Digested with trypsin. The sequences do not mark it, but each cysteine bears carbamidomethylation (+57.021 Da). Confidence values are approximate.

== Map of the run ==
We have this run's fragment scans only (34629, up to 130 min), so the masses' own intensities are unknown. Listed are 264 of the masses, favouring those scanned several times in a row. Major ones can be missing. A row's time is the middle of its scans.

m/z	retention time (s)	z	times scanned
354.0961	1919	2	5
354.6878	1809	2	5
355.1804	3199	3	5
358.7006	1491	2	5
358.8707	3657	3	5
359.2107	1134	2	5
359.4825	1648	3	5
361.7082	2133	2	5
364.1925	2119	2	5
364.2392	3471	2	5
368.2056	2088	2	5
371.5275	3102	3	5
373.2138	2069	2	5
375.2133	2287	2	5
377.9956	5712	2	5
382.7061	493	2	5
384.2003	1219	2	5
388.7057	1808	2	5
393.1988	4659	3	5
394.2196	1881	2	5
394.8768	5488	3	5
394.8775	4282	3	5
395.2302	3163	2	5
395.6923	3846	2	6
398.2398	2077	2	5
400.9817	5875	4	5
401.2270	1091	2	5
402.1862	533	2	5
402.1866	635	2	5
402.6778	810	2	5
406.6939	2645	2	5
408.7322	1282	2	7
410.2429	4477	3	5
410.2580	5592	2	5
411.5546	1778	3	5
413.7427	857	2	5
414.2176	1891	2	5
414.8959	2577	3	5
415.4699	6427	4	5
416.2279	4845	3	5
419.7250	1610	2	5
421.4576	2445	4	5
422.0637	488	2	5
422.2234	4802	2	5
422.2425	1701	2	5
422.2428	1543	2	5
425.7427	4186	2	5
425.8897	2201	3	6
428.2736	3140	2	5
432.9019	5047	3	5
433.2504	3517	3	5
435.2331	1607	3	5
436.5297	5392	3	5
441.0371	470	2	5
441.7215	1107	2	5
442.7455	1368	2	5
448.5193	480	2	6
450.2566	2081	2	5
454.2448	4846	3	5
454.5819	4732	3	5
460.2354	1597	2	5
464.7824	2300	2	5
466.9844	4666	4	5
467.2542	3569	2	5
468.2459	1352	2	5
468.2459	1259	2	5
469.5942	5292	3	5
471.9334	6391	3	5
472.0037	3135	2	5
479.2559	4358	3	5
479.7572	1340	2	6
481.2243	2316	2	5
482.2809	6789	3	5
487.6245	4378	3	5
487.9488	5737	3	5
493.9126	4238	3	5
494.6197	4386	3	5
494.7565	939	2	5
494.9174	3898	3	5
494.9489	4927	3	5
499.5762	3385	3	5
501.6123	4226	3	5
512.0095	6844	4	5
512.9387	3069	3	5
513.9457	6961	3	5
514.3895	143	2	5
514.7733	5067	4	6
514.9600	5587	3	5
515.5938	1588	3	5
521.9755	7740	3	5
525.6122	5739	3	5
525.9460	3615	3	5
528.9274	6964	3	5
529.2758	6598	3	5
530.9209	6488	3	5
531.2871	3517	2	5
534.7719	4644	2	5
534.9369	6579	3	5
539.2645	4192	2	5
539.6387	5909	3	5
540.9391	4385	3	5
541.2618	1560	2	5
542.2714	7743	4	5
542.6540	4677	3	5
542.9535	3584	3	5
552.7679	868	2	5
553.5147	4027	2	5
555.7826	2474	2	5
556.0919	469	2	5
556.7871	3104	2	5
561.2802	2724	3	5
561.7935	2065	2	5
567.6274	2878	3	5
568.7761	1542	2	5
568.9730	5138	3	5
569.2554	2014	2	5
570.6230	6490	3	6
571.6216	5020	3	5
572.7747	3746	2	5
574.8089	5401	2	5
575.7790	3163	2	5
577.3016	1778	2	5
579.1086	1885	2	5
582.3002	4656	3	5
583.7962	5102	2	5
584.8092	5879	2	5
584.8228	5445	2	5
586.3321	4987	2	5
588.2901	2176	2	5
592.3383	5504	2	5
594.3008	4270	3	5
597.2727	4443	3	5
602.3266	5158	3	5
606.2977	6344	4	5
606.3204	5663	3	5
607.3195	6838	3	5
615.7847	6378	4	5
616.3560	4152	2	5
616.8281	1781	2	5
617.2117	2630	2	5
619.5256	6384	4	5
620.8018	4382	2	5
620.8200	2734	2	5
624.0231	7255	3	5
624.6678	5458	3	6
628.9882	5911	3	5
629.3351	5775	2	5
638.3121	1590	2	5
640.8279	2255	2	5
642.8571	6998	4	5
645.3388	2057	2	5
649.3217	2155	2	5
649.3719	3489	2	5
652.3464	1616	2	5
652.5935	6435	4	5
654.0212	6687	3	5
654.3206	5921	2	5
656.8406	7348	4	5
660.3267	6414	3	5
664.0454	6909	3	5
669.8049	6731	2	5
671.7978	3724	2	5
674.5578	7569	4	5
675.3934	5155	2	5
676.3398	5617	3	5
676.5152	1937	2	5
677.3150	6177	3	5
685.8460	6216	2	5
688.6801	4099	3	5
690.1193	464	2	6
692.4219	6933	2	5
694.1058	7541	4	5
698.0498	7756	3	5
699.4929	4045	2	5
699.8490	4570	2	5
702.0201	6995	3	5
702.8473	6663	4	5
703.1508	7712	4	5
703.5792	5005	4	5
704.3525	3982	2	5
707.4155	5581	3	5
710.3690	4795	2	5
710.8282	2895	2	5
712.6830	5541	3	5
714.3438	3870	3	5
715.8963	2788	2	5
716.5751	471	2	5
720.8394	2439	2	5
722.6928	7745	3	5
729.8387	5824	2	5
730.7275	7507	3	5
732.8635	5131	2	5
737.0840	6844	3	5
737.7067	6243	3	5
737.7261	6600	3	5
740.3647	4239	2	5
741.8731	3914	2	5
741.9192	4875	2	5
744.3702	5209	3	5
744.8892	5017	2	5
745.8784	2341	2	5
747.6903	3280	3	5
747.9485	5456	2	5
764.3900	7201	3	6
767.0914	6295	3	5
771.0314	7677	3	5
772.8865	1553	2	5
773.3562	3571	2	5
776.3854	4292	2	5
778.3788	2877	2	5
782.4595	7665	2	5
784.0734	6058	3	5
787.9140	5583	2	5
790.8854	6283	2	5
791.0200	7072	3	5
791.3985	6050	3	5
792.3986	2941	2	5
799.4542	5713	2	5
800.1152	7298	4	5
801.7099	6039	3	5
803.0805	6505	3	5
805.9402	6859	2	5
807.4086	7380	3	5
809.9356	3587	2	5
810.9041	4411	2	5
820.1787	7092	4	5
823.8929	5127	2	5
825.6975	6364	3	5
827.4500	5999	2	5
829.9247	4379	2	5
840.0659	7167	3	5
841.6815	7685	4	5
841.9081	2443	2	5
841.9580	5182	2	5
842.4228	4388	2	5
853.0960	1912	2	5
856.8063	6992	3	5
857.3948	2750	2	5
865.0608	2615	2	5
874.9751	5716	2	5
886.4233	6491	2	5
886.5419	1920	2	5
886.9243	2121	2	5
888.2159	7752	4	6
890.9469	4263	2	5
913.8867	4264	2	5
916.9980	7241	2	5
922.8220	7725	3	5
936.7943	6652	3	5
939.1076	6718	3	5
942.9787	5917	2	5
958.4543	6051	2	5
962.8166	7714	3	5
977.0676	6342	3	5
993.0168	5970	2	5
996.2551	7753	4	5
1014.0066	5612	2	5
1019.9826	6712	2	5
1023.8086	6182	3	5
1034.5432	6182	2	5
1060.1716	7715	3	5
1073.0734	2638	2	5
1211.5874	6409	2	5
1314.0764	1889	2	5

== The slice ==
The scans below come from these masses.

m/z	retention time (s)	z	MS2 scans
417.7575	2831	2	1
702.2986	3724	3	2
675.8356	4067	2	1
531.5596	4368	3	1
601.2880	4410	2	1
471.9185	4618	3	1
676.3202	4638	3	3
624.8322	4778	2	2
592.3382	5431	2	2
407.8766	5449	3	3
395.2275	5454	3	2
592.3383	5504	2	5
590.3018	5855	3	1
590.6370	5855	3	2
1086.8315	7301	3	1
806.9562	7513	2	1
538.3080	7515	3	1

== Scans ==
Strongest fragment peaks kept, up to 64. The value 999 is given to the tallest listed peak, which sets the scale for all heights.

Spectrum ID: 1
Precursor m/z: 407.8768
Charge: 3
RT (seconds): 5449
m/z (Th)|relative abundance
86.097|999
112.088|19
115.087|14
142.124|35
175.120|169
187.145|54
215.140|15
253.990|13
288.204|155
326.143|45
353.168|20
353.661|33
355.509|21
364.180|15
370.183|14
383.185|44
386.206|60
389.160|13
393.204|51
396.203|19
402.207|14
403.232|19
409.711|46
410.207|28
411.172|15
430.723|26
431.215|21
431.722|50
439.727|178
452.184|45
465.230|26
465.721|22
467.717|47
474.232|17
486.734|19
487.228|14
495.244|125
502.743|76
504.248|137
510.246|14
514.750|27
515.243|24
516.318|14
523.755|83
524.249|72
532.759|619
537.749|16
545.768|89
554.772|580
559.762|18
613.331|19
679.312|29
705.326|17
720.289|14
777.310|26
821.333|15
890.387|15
Peak assignments: -
Best hit: no confident match

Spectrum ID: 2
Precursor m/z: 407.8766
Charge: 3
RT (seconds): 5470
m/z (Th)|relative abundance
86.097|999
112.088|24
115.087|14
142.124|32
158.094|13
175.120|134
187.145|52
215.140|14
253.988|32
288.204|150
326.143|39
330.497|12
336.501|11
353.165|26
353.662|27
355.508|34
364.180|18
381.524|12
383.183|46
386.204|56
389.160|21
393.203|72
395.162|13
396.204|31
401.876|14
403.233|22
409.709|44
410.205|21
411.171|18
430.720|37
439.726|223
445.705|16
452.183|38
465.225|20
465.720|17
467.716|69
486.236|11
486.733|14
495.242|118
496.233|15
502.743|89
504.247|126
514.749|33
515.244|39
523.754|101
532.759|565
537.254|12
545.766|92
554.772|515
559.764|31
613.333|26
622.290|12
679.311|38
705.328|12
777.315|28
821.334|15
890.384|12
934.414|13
Peak assignments: -
Best hit: no reliable match

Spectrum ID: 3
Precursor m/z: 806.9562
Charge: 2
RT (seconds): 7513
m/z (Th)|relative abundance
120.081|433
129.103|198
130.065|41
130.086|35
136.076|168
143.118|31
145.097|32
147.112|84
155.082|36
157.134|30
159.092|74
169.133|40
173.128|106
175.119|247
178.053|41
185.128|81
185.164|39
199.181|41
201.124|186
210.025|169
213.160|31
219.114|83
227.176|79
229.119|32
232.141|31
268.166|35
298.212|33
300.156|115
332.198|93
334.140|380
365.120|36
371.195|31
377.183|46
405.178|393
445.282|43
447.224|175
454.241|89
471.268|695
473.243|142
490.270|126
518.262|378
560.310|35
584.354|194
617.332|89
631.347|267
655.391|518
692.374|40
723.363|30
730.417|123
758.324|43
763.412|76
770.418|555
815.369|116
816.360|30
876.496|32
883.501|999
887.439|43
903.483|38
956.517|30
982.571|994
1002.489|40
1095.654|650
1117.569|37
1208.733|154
Peak assignments: 175.119 -> y1 +R, 471.268 -> y5, 584.354 -> y6 +L, 655.391 -> y7 +A, 770.418 -> y8 +D, 883.501 -> y9 +I, 982.571 -> y10 +V, 1095.654 -> y11 +L, 1208.733 -> y12 +L, 334.140 -> b3 +ADF, 405.178 -> b4 +A, 518.262 -> b5 +L, 631.347 -> b6 +L, 730.417 -> b7 +V, 454.241 -> y5-NH3, 377.183 -> a4, 490.270 -> a5, 155.082 -> internal PG, 157.134 -> internal AL-CO, 185.128 -> internal AL, 185.164 -> internal LV-CO, 199.181 -> internal LL-CO, 201.124 -> internal ID-CO, 213.160 -> internal LV, 219.114 -> internal FA, 227.176 -> internal LL, 229.119 -> internal ID, 268.166 -> internal LPG, 298.212 -> internal ALL, 300.156 -> internal IDA, 332.198 -> internal FAL, 445.282 -> internal FALL, 447.224 -> internal DFAL, 120.081 -> imm(F)
Best hit: ADFALLVIDALPGAAR
Estimated confidence: almost certain, 98%
Alternative assignments: none close

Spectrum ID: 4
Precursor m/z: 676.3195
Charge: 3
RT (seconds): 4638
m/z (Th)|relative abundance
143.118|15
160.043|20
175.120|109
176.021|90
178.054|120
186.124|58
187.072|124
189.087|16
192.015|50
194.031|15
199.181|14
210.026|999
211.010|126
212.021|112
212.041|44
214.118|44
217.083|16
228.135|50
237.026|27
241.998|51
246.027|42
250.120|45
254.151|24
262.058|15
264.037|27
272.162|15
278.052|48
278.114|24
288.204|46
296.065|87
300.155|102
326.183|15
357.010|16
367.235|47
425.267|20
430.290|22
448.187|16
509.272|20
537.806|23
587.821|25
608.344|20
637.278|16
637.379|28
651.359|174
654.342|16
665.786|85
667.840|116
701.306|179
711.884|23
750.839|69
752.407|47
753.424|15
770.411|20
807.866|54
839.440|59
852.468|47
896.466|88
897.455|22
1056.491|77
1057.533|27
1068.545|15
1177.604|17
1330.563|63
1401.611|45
Peak assignments: 175.120 -> y1 +R, 288.204 -> y2 +I, 425.267 -> y3 +H, 651.359 -> y5 +PE, 326.183 -> y5²⁺, 752.407 -> y6 +T, 839.440 -> y7 +S, 896.466 -> y8 +G, 1056.491 -> y9 +C, 637.278 -> y11²⁺ +GC, 1330.563 -> y12 +G, 665.786 -> y12²⁺, 1401.611 -> y13 +A, 701.306 -> y13²⁺, 750.839 -> y14²⁺ +V, 807.866 -> y15²⁺ +N, 187.072 -> b2 +EG, 300.155 -> b3 +L, 509.272 -> b5-H2O, 608.344 -> b6-H2O, 272.162 -> a3, 228.135 -> internal VAG
Best hit: EGLINVAGGCCGSTPEHIR
Estimated confidence: almost certain, 99%
Alternative assignments: none close

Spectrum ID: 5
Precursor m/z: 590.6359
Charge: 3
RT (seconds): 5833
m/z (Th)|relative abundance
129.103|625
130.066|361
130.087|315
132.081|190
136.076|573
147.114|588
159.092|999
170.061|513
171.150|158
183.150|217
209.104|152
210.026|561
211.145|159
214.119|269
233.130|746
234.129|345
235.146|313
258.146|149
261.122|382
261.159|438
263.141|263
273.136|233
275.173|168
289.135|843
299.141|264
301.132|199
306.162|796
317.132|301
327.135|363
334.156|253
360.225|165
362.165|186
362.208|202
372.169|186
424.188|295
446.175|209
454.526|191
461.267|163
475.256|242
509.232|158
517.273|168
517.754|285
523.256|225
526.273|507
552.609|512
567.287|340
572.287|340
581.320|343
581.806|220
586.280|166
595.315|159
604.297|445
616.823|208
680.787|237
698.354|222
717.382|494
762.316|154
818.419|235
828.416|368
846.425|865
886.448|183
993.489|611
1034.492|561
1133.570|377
Peak assignments: 147.114 -> y1 +K, 362.208 -> y4 +ASG, 461.267 -> y5 +V, 818.419 -> y8 +GYH, 1034.492 -> y10 +SE, 517.754 -> y10²⁺, 1133.570 -> y11 +V, 567.287 -> y11²⁺, 616.823 -> y12²⁺ +V, 698.354 -> y13²⁺ +Y, 828.416 -> y15²⁺ +PY, 552.609 -> y15³⁺, 211.145 -> b2 +IP, 129.103 -> y1-H2O, 130.087 -> y1-NH3, 581.320 -> y6-NH3, 509.232 -> y10-NH3²⁺, 183.150 -> a2, 258.146 -> internal VAS, 424.188 -> internal PYY, 523.256 -> internal PYYV, 136.076 -> imm(Y)
Best hit: IPYYVVSEGYHVASGK isolated at M+1
Estimated confidence: almost certain, 98%
Alternative assignments: none close

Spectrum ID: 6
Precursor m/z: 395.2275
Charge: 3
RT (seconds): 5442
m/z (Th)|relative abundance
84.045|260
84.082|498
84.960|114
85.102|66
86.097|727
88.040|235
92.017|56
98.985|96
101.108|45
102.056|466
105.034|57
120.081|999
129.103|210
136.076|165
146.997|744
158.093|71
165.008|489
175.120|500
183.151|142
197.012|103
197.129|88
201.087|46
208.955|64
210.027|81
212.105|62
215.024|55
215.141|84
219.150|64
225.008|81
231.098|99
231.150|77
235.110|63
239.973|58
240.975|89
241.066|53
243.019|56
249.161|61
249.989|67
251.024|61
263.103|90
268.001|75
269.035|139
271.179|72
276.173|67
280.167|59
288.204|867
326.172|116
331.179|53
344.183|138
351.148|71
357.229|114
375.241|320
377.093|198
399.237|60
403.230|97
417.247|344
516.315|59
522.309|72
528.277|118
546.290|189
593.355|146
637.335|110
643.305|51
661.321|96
Peak assignments: 175.120 -> y1 +R, 288.204 -> y2 +I, 403.230 -> y3 +D, 516.315 -> y4 +L, 215.141 -> b2 +IT, 344.183 -> b3 +E, 158.093 -> y1-NH3, 271.179 -> y2-NH3, 197.129 -> b2-H2O, 326.172 -> b3-H2O, 84.045 -> imm(E-H2O), 86.097 -> imm(L/I), 88.040 -> imm(D), 102.056 -> imm(E)
Best hit: ITELPNLDIR
Estimated confidence: almost certain, 99%
Alternative assignments: none close
Likely interfering peptide: KFVFDEELR/3 at m/z 394.88, with 276.173 -> b2, 375.241 -> b3, 417.247 -> y3, 522.309 -> b4, 546.290 -> y4, 637.335 -> b5, 661.321 -> y5

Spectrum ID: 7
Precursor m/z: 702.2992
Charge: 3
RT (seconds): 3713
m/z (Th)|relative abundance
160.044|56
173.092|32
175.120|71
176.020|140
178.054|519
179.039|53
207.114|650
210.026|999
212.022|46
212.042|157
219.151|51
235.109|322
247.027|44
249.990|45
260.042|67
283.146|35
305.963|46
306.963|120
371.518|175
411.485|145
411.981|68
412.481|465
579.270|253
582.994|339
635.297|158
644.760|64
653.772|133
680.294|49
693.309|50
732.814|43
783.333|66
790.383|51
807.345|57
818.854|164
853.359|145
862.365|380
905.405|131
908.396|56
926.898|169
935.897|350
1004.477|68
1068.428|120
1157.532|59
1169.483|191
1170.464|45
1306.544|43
Peak assignments: 175.120 -> y1 +R, 635.297 -> y7, 807.345 -> y9 +GD, 908.396 -> y10 +T, 1068.428 -> y11 +C, 1169.483 -> y12 +T, 1306.544 -> y13 +H, 653.772 -> y13²⁺, 732.814 -> y15²⁺ +SA, 783.333 -> y16²⁺ +T, 818.854 -> y17²⁺ +A, 862.365 -> y18²⁺ +S, 935.897 -> y19²⁺ +F, 235.109 -> b2 +AY, 644.760 -> y13-H2O²⁺, 680.294 -> y14-H2O²⁺, 853.359 -> y18-H2O²⁺, 926.898 -> y19-H2O²⁺, 207.114 -> a2, 173.092 -> internal AT
Best hit: AYFSATSAHTCTGDGGGM(+15.99)AAR
Estimated confidence: highly likely, 85%
Alternative assignments: AYFSATSAHTCTGDGGGMASR [less likely, 5%]

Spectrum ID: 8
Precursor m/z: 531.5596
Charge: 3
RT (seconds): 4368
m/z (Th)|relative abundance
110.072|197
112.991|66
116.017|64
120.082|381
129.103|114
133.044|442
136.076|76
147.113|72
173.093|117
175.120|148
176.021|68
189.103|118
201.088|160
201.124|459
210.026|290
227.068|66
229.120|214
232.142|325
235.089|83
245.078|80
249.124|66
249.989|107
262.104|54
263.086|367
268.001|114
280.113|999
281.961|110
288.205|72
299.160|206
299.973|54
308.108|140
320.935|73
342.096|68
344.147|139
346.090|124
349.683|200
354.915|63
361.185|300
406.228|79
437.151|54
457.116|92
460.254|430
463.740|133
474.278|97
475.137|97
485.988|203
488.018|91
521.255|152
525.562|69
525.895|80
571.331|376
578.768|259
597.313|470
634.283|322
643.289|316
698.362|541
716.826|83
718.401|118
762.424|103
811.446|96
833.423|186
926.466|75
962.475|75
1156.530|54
Peak assignments: 175.120 -> y1 +R, 232.142 -> y2 +G, 361.185 -> y3 +E, 460.254 -> y4 +V, 597.313 -> y5 +H, 299.160 -> y5²⁺, 698.362 -> y6 +T, 349.683 -> y6²⁺, 811.446 -> y7 +I, 406.228 -> y7²⁺, 926.466 -> y8 +D, 463.740 -> y8²⁺, 521.255 -> y9²⁺ +D, 1156.530 -> y10 +D, 578.768 -> y10²⁺, 643.289 -> y11²⁺ +E, 716.826 -> y12²⁺ +F, 308.108 -> b2 +CF, 437.151 -> b3 +E, 634.283 -> y11-H2O²⁺, 133.044 -> a1, 280.113 -> a2, 525.562 -> p-H2O³⁺, 201.124 -> internal DI-CO, 227.068 -> internal ED-H2O, 229.120 -> internal DI, 245.078 -> internal ED, 344.147 -> internal DDI, 346.090 -> internal DDD, 110.072 -> imm(H), 120.082 -> imm(F), 525.895 -> p-H2O³⁺ M+1
Best hit: CFEDDDITHVEGR
Estimated confidence: almost certain, 99%
Alternative assignments: none close

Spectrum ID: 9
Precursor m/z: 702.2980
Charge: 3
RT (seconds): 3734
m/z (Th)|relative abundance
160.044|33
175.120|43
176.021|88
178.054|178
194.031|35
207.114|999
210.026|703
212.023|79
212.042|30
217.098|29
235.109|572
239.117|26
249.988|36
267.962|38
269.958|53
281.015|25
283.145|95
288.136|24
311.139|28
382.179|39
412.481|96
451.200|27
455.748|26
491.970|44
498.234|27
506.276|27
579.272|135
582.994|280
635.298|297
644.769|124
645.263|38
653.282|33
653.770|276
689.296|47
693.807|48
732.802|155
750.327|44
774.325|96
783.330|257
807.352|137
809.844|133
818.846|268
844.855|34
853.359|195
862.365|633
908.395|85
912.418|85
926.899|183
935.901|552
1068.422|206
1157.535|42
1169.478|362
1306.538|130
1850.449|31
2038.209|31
The same precursor as scan 7 and at about the same time. Recurring here: scan 7's y12, y13, y13²⁺, y15²⁺, y16²⁺, y17²⁺, y18²⁺ and y19²⁺.
Peak assignments: 175.120 -> y1 +R, 635.298 -> y7, 750.327 -> y8 +D, 807.352 -> y9 +G, 908.395 -> y10 +T, 1068.422 -> y11 +C, 1169.478 -> y12 +T, 1306.538 -> y13 +H, 653.770 -> y13²⁺, 689.296 -> y14²⁺ +A, 732.802 -> y15²⁺ +S, 783.330 -> y16²⁺ +T, 818.846 -> y17²⁺ +A, 862.365 -> y18²⁺ +S, 935.901 -> y19²⁺ +F, 235.109 -> b2 +AY, 382.179 -> b3 +F, 644.769 -> y13-H2O²⁺, 645.263 -> y13-NH3²⁺, 774.325 -> y16-H2O²⁺, 809.844 -> y17-H2O²⁺, 853.359 -> y18-H2O²⁺, 926.899 -> y19-H2O²⁺, 217.098 -> b2-H2O, 451.200 -> b4-H2O, 207.114 -> a2, 239.117 -> internal HT, 283.145 -> internal YF-CO, 311.139 -> internal YF
Best hit: AYFSATSAHTCTGDGGGM(+15.99)AAR
Estimated confidence: highly likely, 85%
Alternative assignments: none close

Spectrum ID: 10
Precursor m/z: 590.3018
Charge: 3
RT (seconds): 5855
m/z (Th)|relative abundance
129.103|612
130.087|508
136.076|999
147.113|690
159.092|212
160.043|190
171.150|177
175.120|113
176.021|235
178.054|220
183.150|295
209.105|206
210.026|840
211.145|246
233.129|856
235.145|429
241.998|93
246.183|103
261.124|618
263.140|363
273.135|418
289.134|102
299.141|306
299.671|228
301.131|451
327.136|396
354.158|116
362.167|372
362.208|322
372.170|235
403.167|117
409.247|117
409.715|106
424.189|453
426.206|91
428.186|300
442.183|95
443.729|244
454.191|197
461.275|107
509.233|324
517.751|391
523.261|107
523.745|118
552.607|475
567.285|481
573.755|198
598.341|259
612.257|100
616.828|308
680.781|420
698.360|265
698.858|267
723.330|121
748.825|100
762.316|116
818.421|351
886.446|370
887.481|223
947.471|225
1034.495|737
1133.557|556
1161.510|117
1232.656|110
Peak assignments: 147.113 -> y1 +K, 362.208 -> y4 +ASG, 461.275 -> y5 +V, 598.341 -> y6 +H, 299.671 -> y6²⁺, 818.421 -> y8 +GY, 409.715 -> y8²⁺, 947.471 -> y9 +E, 1034.495 -> y10 +S, 517.751 -> y10²⁺, 1133.557 -> y11 +V, 567.285 -> y11²⁺, 616.828 -> y12²⁺ +V, 698.360 -> y13²⁺ +Y, 552.607 -> y15³⁺ +PY, 211.145 -> b2 +IP, 129.103 -> y1-H2O, 130.087 -> y1-NH3, 509.233 -> y10-NH3²⁺, 183.150 -> a2, 424.189 -> internal PYY, 426.206 -> internal YYV, 523.261 -> internal PYYV, 136.076 -> imm(Y), 698.858 -> y13²⁺ M+1
Best hit: IPYYVVSEGYHVASGK
Estimated confidence: almost certain, 99%
Alternative assignments: none close

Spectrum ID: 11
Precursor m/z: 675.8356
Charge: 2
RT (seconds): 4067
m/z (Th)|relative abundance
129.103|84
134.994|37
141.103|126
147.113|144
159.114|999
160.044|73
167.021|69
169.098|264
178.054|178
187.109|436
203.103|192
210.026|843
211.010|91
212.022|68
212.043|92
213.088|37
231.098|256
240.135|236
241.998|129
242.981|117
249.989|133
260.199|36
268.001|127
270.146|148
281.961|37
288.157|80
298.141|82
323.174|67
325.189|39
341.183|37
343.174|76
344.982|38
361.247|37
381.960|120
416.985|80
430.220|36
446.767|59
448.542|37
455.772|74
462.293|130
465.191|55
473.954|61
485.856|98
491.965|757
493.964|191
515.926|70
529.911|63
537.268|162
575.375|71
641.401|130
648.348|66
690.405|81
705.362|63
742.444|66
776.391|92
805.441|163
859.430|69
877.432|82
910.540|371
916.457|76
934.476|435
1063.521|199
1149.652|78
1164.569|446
Peak assignments: 147.113 -> y1 +K, 260.199 -> y2 +I, 361.247 -> y3 +T, 462.293 -> y4 +T, 575.375 -> y5 +L, 690.405 -> y6 +D, 805.441 -> y7 +D, 934.476 -> y8 +E, 1063.521 -> y9 +E, 1164.569 -> y10 +T, 187.109 -> b2 +SV, 288.157 -> b3 +T, 129.103 -> y1-H2O, 916.457 -> y8-H2O, 169.098 -> b2-H2O, 270.146 -> b3-H2O, 159.114 -> a2
Best hit: SVTEEDDLTTIK
Estimated confidence: almost certain, 99%
Alternative assignments: none close

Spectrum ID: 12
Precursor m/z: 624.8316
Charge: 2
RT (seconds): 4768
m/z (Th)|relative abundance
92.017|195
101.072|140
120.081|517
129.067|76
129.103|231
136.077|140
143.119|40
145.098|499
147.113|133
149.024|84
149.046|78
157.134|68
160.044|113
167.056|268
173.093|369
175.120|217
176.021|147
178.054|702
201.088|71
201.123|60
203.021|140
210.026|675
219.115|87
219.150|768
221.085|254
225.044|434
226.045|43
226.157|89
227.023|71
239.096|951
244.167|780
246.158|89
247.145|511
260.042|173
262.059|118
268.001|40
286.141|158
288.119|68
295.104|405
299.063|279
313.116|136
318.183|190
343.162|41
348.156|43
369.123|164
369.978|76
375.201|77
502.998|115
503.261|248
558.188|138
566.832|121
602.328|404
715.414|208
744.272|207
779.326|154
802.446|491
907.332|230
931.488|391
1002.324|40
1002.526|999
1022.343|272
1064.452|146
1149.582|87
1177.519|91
Peak assignments: 175.120 -> y1 +R, 246.158 -> y2 +A, 375.201 -> y3 +E, 503.261 -> y4 +Q, 602.328 -> y5 +V, 715.414 -> y6 +L, 802.446 -> y7 +S, 931.488 -> y8 +E, 1002.526 -> y9 +A, 247.145 -> b2 +VF, 318.183 -> b3 +A, 219.150 -> a2, 288.119 -> internal AES, 348.156 -> internal FAE, 101.072 -> imm(Q), 120.081 -> imm(F)
Best hit: VFAESLVQEAR
Estimated confidence: almost certain, 99%
Alternative assignments: none close

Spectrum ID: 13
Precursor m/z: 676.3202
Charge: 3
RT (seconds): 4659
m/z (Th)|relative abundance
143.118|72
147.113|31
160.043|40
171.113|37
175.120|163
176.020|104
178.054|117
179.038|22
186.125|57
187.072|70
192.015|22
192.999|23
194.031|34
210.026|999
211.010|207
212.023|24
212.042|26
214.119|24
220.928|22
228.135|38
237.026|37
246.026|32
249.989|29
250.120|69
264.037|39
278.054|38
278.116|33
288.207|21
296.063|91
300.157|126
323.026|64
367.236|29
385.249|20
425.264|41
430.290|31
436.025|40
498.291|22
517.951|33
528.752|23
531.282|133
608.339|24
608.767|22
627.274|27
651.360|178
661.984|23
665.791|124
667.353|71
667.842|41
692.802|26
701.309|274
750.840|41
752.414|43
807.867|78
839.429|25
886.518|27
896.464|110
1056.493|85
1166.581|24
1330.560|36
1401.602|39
The same precursor as scan 4 and at about the same time. The peaks in common include scan 4's y8, y9, y12, y12²⁺, y13, y13²⁺, y14²⁺ and y15²⁺.
Peak assignments: 175.120 -> y1 +R, 288.207 -> y2 +I, 425.264 -> y3 +H, 651.360 -> y5 +PE, 752.414 -> y6 +T, 839.429 -> y7 +S, 896.464 -> y8 +G, 1056.493 -> y9 +C, 528.752 -> y9²⁺, 608.767 -> y10²⁺ +C, 1330.560 -> y12 +GG, 665.791 -> y12²⁺, 1401.602 -> y13 +A, 701.309 -> y13²⁺, 750.840 -> y14²⁺ +V, 807.867 -> y15²⁺ +N, 187.072 -> b2 +EG, 300.157 -> b3 +L, 692.802 -> y13-NH3²⁺, 608.339 -> b6-H2O, 228.135 -> internal VAG
Best hit: EGLINVAGGCCGSTPEHIR
Estimated confidence: almost certain, 99%
Alternative assignments: none close

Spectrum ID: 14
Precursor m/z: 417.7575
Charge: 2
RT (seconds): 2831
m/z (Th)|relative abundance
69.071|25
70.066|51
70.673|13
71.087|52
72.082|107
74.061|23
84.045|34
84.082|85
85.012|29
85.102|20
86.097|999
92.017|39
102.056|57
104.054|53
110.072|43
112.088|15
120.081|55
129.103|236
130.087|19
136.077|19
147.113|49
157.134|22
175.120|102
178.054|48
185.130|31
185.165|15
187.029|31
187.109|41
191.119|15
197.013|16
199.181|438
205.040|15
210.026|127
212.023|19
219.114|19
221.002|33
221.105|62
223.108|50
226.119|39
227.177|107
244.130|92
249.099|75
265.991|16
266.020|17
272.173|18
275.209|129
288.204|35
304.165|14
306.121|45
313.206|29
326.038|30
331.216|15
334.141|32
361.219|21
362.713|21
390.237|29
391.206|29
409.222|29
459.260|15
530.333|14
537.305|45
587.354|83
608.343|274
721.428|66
Peak assignments: 147.113 -> y1 +K, 275.209 -> y2 +K, 390.237 -> y3 +D, 537.305 -> y4 +F, 608.343 -> y5 +A, 721.428 -> y6 +I, 361.219 -> y6²⁺, 227.177 -> b2 +II, 129.103 -> y1-H2O, 130.087 -> y1-NH3, 199.181 -> a2, 157.134 -> internal IA-CO, 185.130 -> internal IA, 191.119 -> internal AF-CO, 219.114 -> internal AF, 244.130 -> internal DK, 334.141 -> internal AFD, 84.082 -> imm(K-NH3), 86.097 -> imm(L/I), 120.081 -> imm(F)
Best hit: IIAFDKK
Estimated confidence: almost certain, 99%
Alternative assignments: none close

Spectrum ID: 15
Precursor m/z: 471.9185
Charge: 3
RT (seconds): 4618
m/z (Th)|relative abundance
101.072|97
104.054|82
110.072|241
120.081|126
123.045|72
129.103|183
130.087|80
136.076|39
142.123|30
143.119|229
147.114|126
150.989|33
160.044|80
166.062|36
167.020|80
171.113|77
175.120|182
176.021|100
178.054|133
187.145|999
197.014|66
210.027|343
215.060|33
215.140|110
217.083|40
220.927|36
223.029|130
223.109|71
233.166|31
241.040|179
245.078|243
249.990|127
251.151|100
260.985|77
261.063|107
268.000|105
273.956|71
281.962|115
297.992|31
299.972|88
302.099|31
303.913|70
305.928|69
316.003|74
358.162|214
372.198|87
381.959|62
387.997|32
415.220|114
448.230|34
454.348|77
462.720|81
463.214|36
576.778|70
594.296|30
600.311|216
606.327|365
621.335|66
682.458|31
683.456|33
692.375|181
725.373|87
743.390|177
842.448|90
Peak assignments: 147.114 -> y1 +K, 606.327 -> y6, 743.390 -> y7 +H, 372.198 -> y7²⁺, 842.448 -> y8 +V, 600.311 -> y11²⁺ +DEL, 215.140 -> b2 +TI, 129.103 -> y1-H2O, 130.087 -> y1-NH3, 187.145 -> a2, 358.162 -> internal IDE, 110.072 -> imm(H), 136.076 -> imm(Y)
Best hit: TIDELVHPYAGAK
Estimated confidence: highly likely, 90%
Alternative assignments: none close

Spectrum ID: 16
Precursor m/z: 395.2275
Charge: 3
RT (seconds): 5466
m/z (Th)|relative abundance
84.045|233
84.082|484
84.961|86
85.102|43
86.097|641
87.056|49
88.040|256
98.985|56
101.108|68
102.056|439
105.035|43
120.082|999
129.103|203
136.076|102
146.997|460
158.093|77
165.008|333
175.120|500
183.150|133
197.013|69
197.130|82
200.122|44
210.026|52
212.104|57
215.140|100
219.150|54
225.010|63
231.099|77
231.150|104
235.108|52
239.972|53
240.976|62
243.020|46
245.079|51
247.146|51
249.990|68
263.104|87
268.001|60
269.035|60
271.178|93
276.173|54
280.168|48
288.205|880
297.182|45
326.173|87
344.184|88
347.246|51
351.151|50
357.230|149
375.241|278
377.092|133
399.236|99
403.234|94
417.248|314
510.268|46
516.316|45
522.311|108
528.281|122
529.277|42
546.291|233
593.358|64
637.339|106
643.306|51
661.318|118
The same precursor as scan 6 and at about the same time. Recurring here: that scan's b2, b3, y1, y2, y3 and y4.
Peak assignments: 175.120 -> y1 +R, 288.205 -> y2 +I, 403.234 -> y3 +D, 516.316 -> y4 +L, 215.140 -> b2 +IT, 344.184 -> b3 +E, 158.093 -> y1-NH3, 271.178 -> y2-NH3, 197.130 -> b2-H2O, 326.173 -> b3-H2O, 84.045 -> imm(E-H2O), 86.097 -> imm(L/I), 87.056 -> imm(N), 88.040 -> imm(D), 102.056 -> imm(E)
Best hit: ITELPNLDIR
Estimated confidence: almost certain, 99%
Alternative assignments: none close
Likely interfering peptide: KFVFDEELR/3 at m/z 394.88, with 276.173 -> b2, 375.241 -> b3, 417.248 -> y3, 522.311 -> b4, 546.291 -> y4, 637.339 -> b5, 661.318 -> y5

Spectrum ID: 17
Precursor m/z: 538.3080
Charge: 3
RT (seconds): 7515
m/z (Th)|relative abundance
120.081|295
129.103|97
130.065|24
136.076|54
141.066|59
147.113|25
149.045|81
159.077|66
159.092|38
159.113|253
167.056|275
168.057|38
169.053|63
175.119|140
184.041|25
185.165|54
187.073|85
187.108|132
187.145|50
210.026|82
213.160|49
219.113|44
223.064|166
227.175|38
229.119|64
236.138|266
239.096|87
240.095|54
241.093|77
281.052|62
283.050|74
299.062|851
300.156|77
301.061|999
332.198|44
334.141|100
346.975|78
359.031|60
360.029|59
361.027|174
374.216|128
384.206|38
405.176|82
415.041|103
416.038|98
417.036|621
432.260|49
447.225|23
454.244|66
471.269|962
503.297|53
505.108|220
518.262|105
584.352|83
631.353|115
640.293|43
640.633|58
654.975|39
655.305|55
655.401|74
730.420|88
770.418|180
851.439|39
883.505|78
Same neutral mass as scan 3, at another charge and at about the same time. Recurring here: scan 3's b5, b6, b7, y1, y5, y6, y8 and y9.
Peak assignments: 175.119 -> y1 +R, 374.216 -> y4 +GAA, 471.269 -> y5 +P, 236.138 -> y5²⁺, 584.352 -> y6 +L, 770.418 -> y8 +DA, 883.505 -> y9 +I, 187.073 -> b2 +AD, 334.141 -> b3 +F, 405.176 -> b4 +A, 518.262 -> b5 +L, 631.353 -> b6 +L, 730.420 -> b7 +V, 454.244 -> y5-NH3, 159.077 -> a2, 300.156 -> internal IDA, 332.198 -> internal FAL, 447.225 -> internal DFAL, 120.081 -> imm(F)
Best hit: ADFALLVIDALPGAAR
Estimated confidence: almost certain, 99%
Alternative assignments: none close

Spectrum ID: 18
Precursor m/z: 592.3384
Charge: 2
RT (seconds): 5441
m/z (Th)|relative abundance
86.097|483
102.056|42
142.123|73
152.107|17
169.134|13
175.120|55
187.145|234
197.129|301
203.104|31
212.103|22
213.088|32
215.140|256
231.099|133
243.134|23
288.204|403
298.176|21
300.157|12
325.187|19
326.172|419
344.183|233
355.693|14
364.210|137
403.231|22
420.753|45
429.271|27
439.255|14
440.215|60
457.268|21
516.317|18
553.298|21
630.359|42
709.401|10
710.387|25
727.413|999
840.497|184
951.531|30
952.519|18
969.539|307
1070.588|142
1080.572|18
The same neutral mass as scan 6, in a different charge state and at about the same time. Shared peaks include that scan's b2, b3, y1, y2, y3 and y4.
Peak assignments: 175.120 -> y1 +R, 288.204 -> y2 +I, 403.231 -> y3 +D, 516.317 -> y4 +L, 630.359 -> y5 +N, 727.413 -> y6 +P, 364.210 -> y6²⁺, 840.497 -> y7 +L, 420.753 -> y7²⁺, 969.539 -> y8 +E, 1070.588 -> y9 +T, 215.140 -> b2 +IT, 344.183 -> b3 +E, 457.268 -> b4 +L, 709.401 -> y6-H2O, 710.387 -> y6-NH3, 355.693 -> y6-NH3²⁺, 951.531 -> y8-H2O, 952.519 -> y8-NH3, 197.129 -> b2-H2O, 326.172 -> b3-H2O, 439.255 -> b4-H2O, 187.145 -> a2, 429.271 -> a4, 203.104 -> internal TE-CO, 212.103 -> internal PN, 213.088 -> internal TE-H2O, 231.099 -> internal TE, 243.134 -> internal EL, 325.187 -> internal LPN, 440.215 -> internal PNLD, 553.298 -> internal PNLDI, 86.097 -> imm(L/I), 102.056 -> imm(E)
Best hit: ITELPNLDIR
Estimated confidence: almost certain, 99%
Alternative assignments: none close

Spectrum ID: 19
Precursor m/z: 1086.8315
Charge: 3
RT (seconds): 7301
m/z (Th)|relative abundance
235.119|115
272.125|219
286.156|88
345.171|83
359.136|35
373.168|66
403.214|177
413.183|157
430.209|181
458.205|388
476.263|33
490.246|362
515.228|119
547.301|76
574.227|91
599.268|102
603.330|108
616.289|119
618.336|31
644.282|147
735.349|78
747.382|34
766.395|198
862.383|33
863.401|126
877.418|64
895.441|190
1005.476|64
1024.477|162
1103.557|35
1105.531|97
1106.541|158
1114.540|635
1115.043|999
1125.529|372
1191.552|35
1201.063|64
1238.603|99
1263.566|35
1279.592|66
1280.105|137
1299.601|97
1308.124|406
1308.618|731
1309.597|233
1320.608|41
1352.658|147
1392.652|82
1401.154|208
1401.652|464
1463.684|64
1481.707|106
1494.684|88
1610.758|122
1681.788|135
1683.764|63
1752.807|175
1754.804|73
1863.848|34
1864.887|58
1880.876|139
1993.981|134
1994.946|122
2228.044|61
Peak assignments: 403.214 -> y3 +PMR, 490.246 -> y4 +S, 603.330 -> y5 +I, 766.395 -> y6 +Y, 895.441 -> y7 +E, 1024.477 -> y8 +E, 1125.529 -> y9 +T, 1238.603 -> y10 +L, 1352.658 -> y11 +N, 1481.707 -> y12 +E, 1610.758 -> y13 +E, 1681.788 -> y14 +A, 1752.807 -> y15 +A, 1880.876 -> y16 +Q, 1993.981 -> y17 +L, 2228.044 -> y19 +PH, 1114.540 -> y19²⁺, 1279.592 -> y23²⁺, 1308.124 -> y24²⁺ +G, 1401.154 -> y25²⁺ +W, 272.125 -> b3 +GDV, 458.205 -> b4 +W, 644.282 -> b5 +W, 877.418 -> y7-H2O, 1463.684 -> y12-H2O, 1863.848 -> y16-NH3, 1105.531 -> y19-H2O²⁺, 1191.552 -> y21-H2O²⁺, 1299.601 -> y24-NH3²⁺, 1392.652 -> y25-NH3²⁺, 430.209 -> a4, 616.289 -> a5, 235.119 -> internal PH, 286.156 -> internal VW, 345.171 -> internal WW-CO, 373.168 -> internal WW, 476.263 -> internal PHLQ, 547.301 -> internal PHLQA, 618.336 -> internal PHLQAA, 1115.043 -> y19²⁺ M+1, 1280.105 -> y23²⁺ M+1, 1308.618 -> y24²⁺ M+1, 1401.652 -> y25²⁺ M+1
Best hit: GDVWWGGTGDPHLQAAEENLTEEYISPMR
Estimated confidence: almost certain, 99%
Alternative assignments: none close

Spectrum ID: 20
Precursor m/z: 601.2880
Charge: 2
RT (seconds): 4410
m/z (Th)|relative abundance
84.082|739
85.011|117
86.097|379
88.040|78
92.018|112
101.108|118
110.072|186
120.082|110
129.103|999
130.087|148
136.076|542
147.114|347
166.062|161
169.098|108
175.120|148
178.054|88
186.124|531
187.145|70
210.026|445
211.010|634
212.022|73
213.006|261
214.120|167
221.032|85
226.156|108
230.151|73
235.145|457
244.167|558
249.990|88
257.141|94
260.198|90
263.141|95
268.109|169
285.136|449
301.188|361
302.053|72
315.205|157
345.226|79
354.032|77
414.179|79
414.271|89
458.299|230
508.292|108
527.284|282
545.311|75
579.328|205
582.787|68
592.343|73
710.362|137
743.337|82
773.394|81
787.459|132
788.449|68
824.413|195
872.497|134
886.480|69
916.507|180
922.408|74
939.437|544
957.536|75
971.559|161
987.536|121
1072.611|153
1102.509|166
Peak assignments: 175.120 -> y1 +R, 345.226 -> y3 +GL, 508.292 -> y4 +Y, 579.328 -> y5 +A, 710.362 -> y6 +M, 824.413 -> y7 +N, 939.437 -> y8 +D, 1102.509 -> y9 +Y, 263.141 -> b2 +VY, 922.408 -> y8-NH3, 235.145 -> a2, 86.097 -> imm(L/I), 88.040 -> imm(D), 136.076 -> imm(Y)
Best hit: VYDNMAYGLR
Estimated confidence: almost certain, 99%
Alternative assignments: none close
Likely interfering peptide: KTVDVLMVAPK/2 at m/z 600.85, with 147.114 -> y1, 230.151 -> b2, 244.167 -> y2, 315.205 -> y3, 414.271 -> y4, 545.311 -> y5, 872.497 -> y8, 971.559 -> y9, 1072.611 -> y10

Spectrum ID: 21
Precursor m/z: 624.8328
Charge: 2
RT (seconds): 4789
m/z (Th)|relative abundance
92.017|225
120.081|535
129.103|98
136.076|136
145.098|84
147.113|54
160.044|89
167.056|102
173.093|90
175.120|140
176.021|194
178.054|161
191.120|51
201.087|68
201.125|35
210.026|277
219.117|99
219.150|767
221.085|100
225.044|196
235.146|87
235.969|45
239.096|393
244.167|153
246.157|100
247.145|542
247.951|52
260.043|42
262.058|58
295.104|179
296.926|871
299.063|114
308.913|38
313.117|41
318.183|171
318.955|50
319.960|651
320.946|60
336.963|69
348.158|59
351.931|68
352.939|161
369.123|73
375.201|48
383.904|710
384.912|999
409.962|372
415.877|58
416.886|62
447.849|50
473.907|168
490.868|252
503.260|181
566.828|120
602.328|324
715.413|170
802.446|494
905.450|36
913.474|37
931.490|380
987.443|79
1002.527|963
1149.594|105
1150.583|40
Same precursor as scan 12 and at about the same time. The peaks in common include scan 12's y2, y3, y4, y5, y6, y7, y8 and y9.
Peak assignments: 175.120 -> y1 +R, 246.157 -> y2 +A, 375.201 -> y3 +E, 503.260 -> y4 +Q, 602.328 -> y5 +V, 715.413 -> y6 +L, 802.446 -> y7 +S, 931.490 -> y8 +E, 1002.527 -> y9 +A, 1149.594 -> y10 +F, 247.145 -> b2 +VF, 318.183 -> b3 +A, 913.474 -> y8-H2O, 219.150 -> a2, 348.158 -> internal FAE, 120.081 -> imm(F)
Best hit: VFAESLVQEAR
Estimated confidence: almost certain, 99%
Alternative assignments: none close

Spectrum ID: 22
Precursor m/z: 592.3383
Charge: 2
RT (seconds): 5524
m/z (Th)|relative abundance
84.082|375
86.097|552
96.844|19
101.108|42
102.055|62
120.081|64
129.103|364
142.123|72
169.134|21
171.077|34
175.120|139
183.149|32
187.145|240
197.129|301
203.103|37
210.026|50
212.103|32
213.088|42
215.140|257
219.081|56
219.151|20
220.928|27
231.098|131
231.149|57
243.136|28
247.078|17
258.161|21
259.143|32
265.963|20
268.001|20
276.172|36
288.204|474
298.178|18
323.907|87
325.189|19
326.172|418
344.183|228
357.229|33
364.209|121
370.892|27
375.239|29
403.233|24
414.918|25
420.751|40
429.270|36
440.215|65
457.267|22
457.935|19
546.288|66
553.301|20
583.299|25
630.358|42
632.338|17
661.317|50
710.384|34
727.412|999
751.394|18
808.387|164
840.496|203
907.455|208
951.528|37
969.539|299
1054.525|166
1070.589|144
Same precursor as scan 18. The peaks in common include scan 18's y3, y5, y6, y6²⁺, y7, y7²⁺, y8 and y9.
Peak assignments: 175.120 -> y1 +R, 288.204 -> y2 +I, 403.233 -> y3 +D, 630.358 -> y5 +NL, 727.412 -> y6 +P, 364.209 -> y6²⁺, 840.496 -> y7 +L, 420.751 -> y7²⁺, 969.539 -> y8 +E, 1070.589 -> y9 +T, 215.140 -> b2 +IT, 344.183 -> b3 +E, 457.267 -> b4 +L, 710.384 -> y6-NH3, 951.528 -> y8-H2O, 197.129 -> b2-H2O, 326.172 -> b3-H2O, 187.145 -> a2, 429.270 -> a4, 203.103 -> internal TE-CO, 212.103 -> internal PN, 213.088 -> internal TE-H2O, 231.098 -> internal TE, 243.136 -> internal EL, 325.189 -> internal LPN, 440.215 -> internal PNLD, 553.301 -> internal PNLDI, 86.097 -> imm(L/I), 102.055 -> imm(E)
Best hit: ITELPNLDIR
Estimated confidence: almost certain, 99%
Alternative assignments: none close

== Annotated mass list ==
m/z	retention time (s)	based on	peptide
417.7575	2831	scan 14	IIAFDKK
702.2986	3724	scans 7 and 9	AYFSATSAHTCTGDGGGM(+15.99)AAR
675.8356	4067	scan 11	SVTEEDDLTTIK
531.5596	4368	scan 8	CFEDDDITHVEGR
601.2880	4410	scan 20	VYDNMAYGLR
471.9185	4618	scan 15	TIDELVHPYAGAK
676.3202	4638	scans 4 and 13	EGLINVAGGCCGSTPEHIR
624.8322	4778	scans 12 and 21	VFAESLVQEAR
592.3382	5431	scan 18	ITELPNLDIR
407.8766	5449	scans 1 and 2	not assigned
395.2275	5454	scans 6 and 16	ITELPNLDIR
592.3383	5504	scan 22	ITELPNLDIR
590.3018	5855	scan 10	IPYYVVSEGYHVASGK
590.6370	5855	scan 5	IPYYVVSEGYHVASGK isolated at M+1
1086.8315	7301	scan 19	GDVWWGGTGDPHLQAAEENLTEEYISPMR
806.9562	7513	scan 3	ADFALLVIDALPGAAR
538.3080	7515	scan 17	ADFALLVIDALPGAAR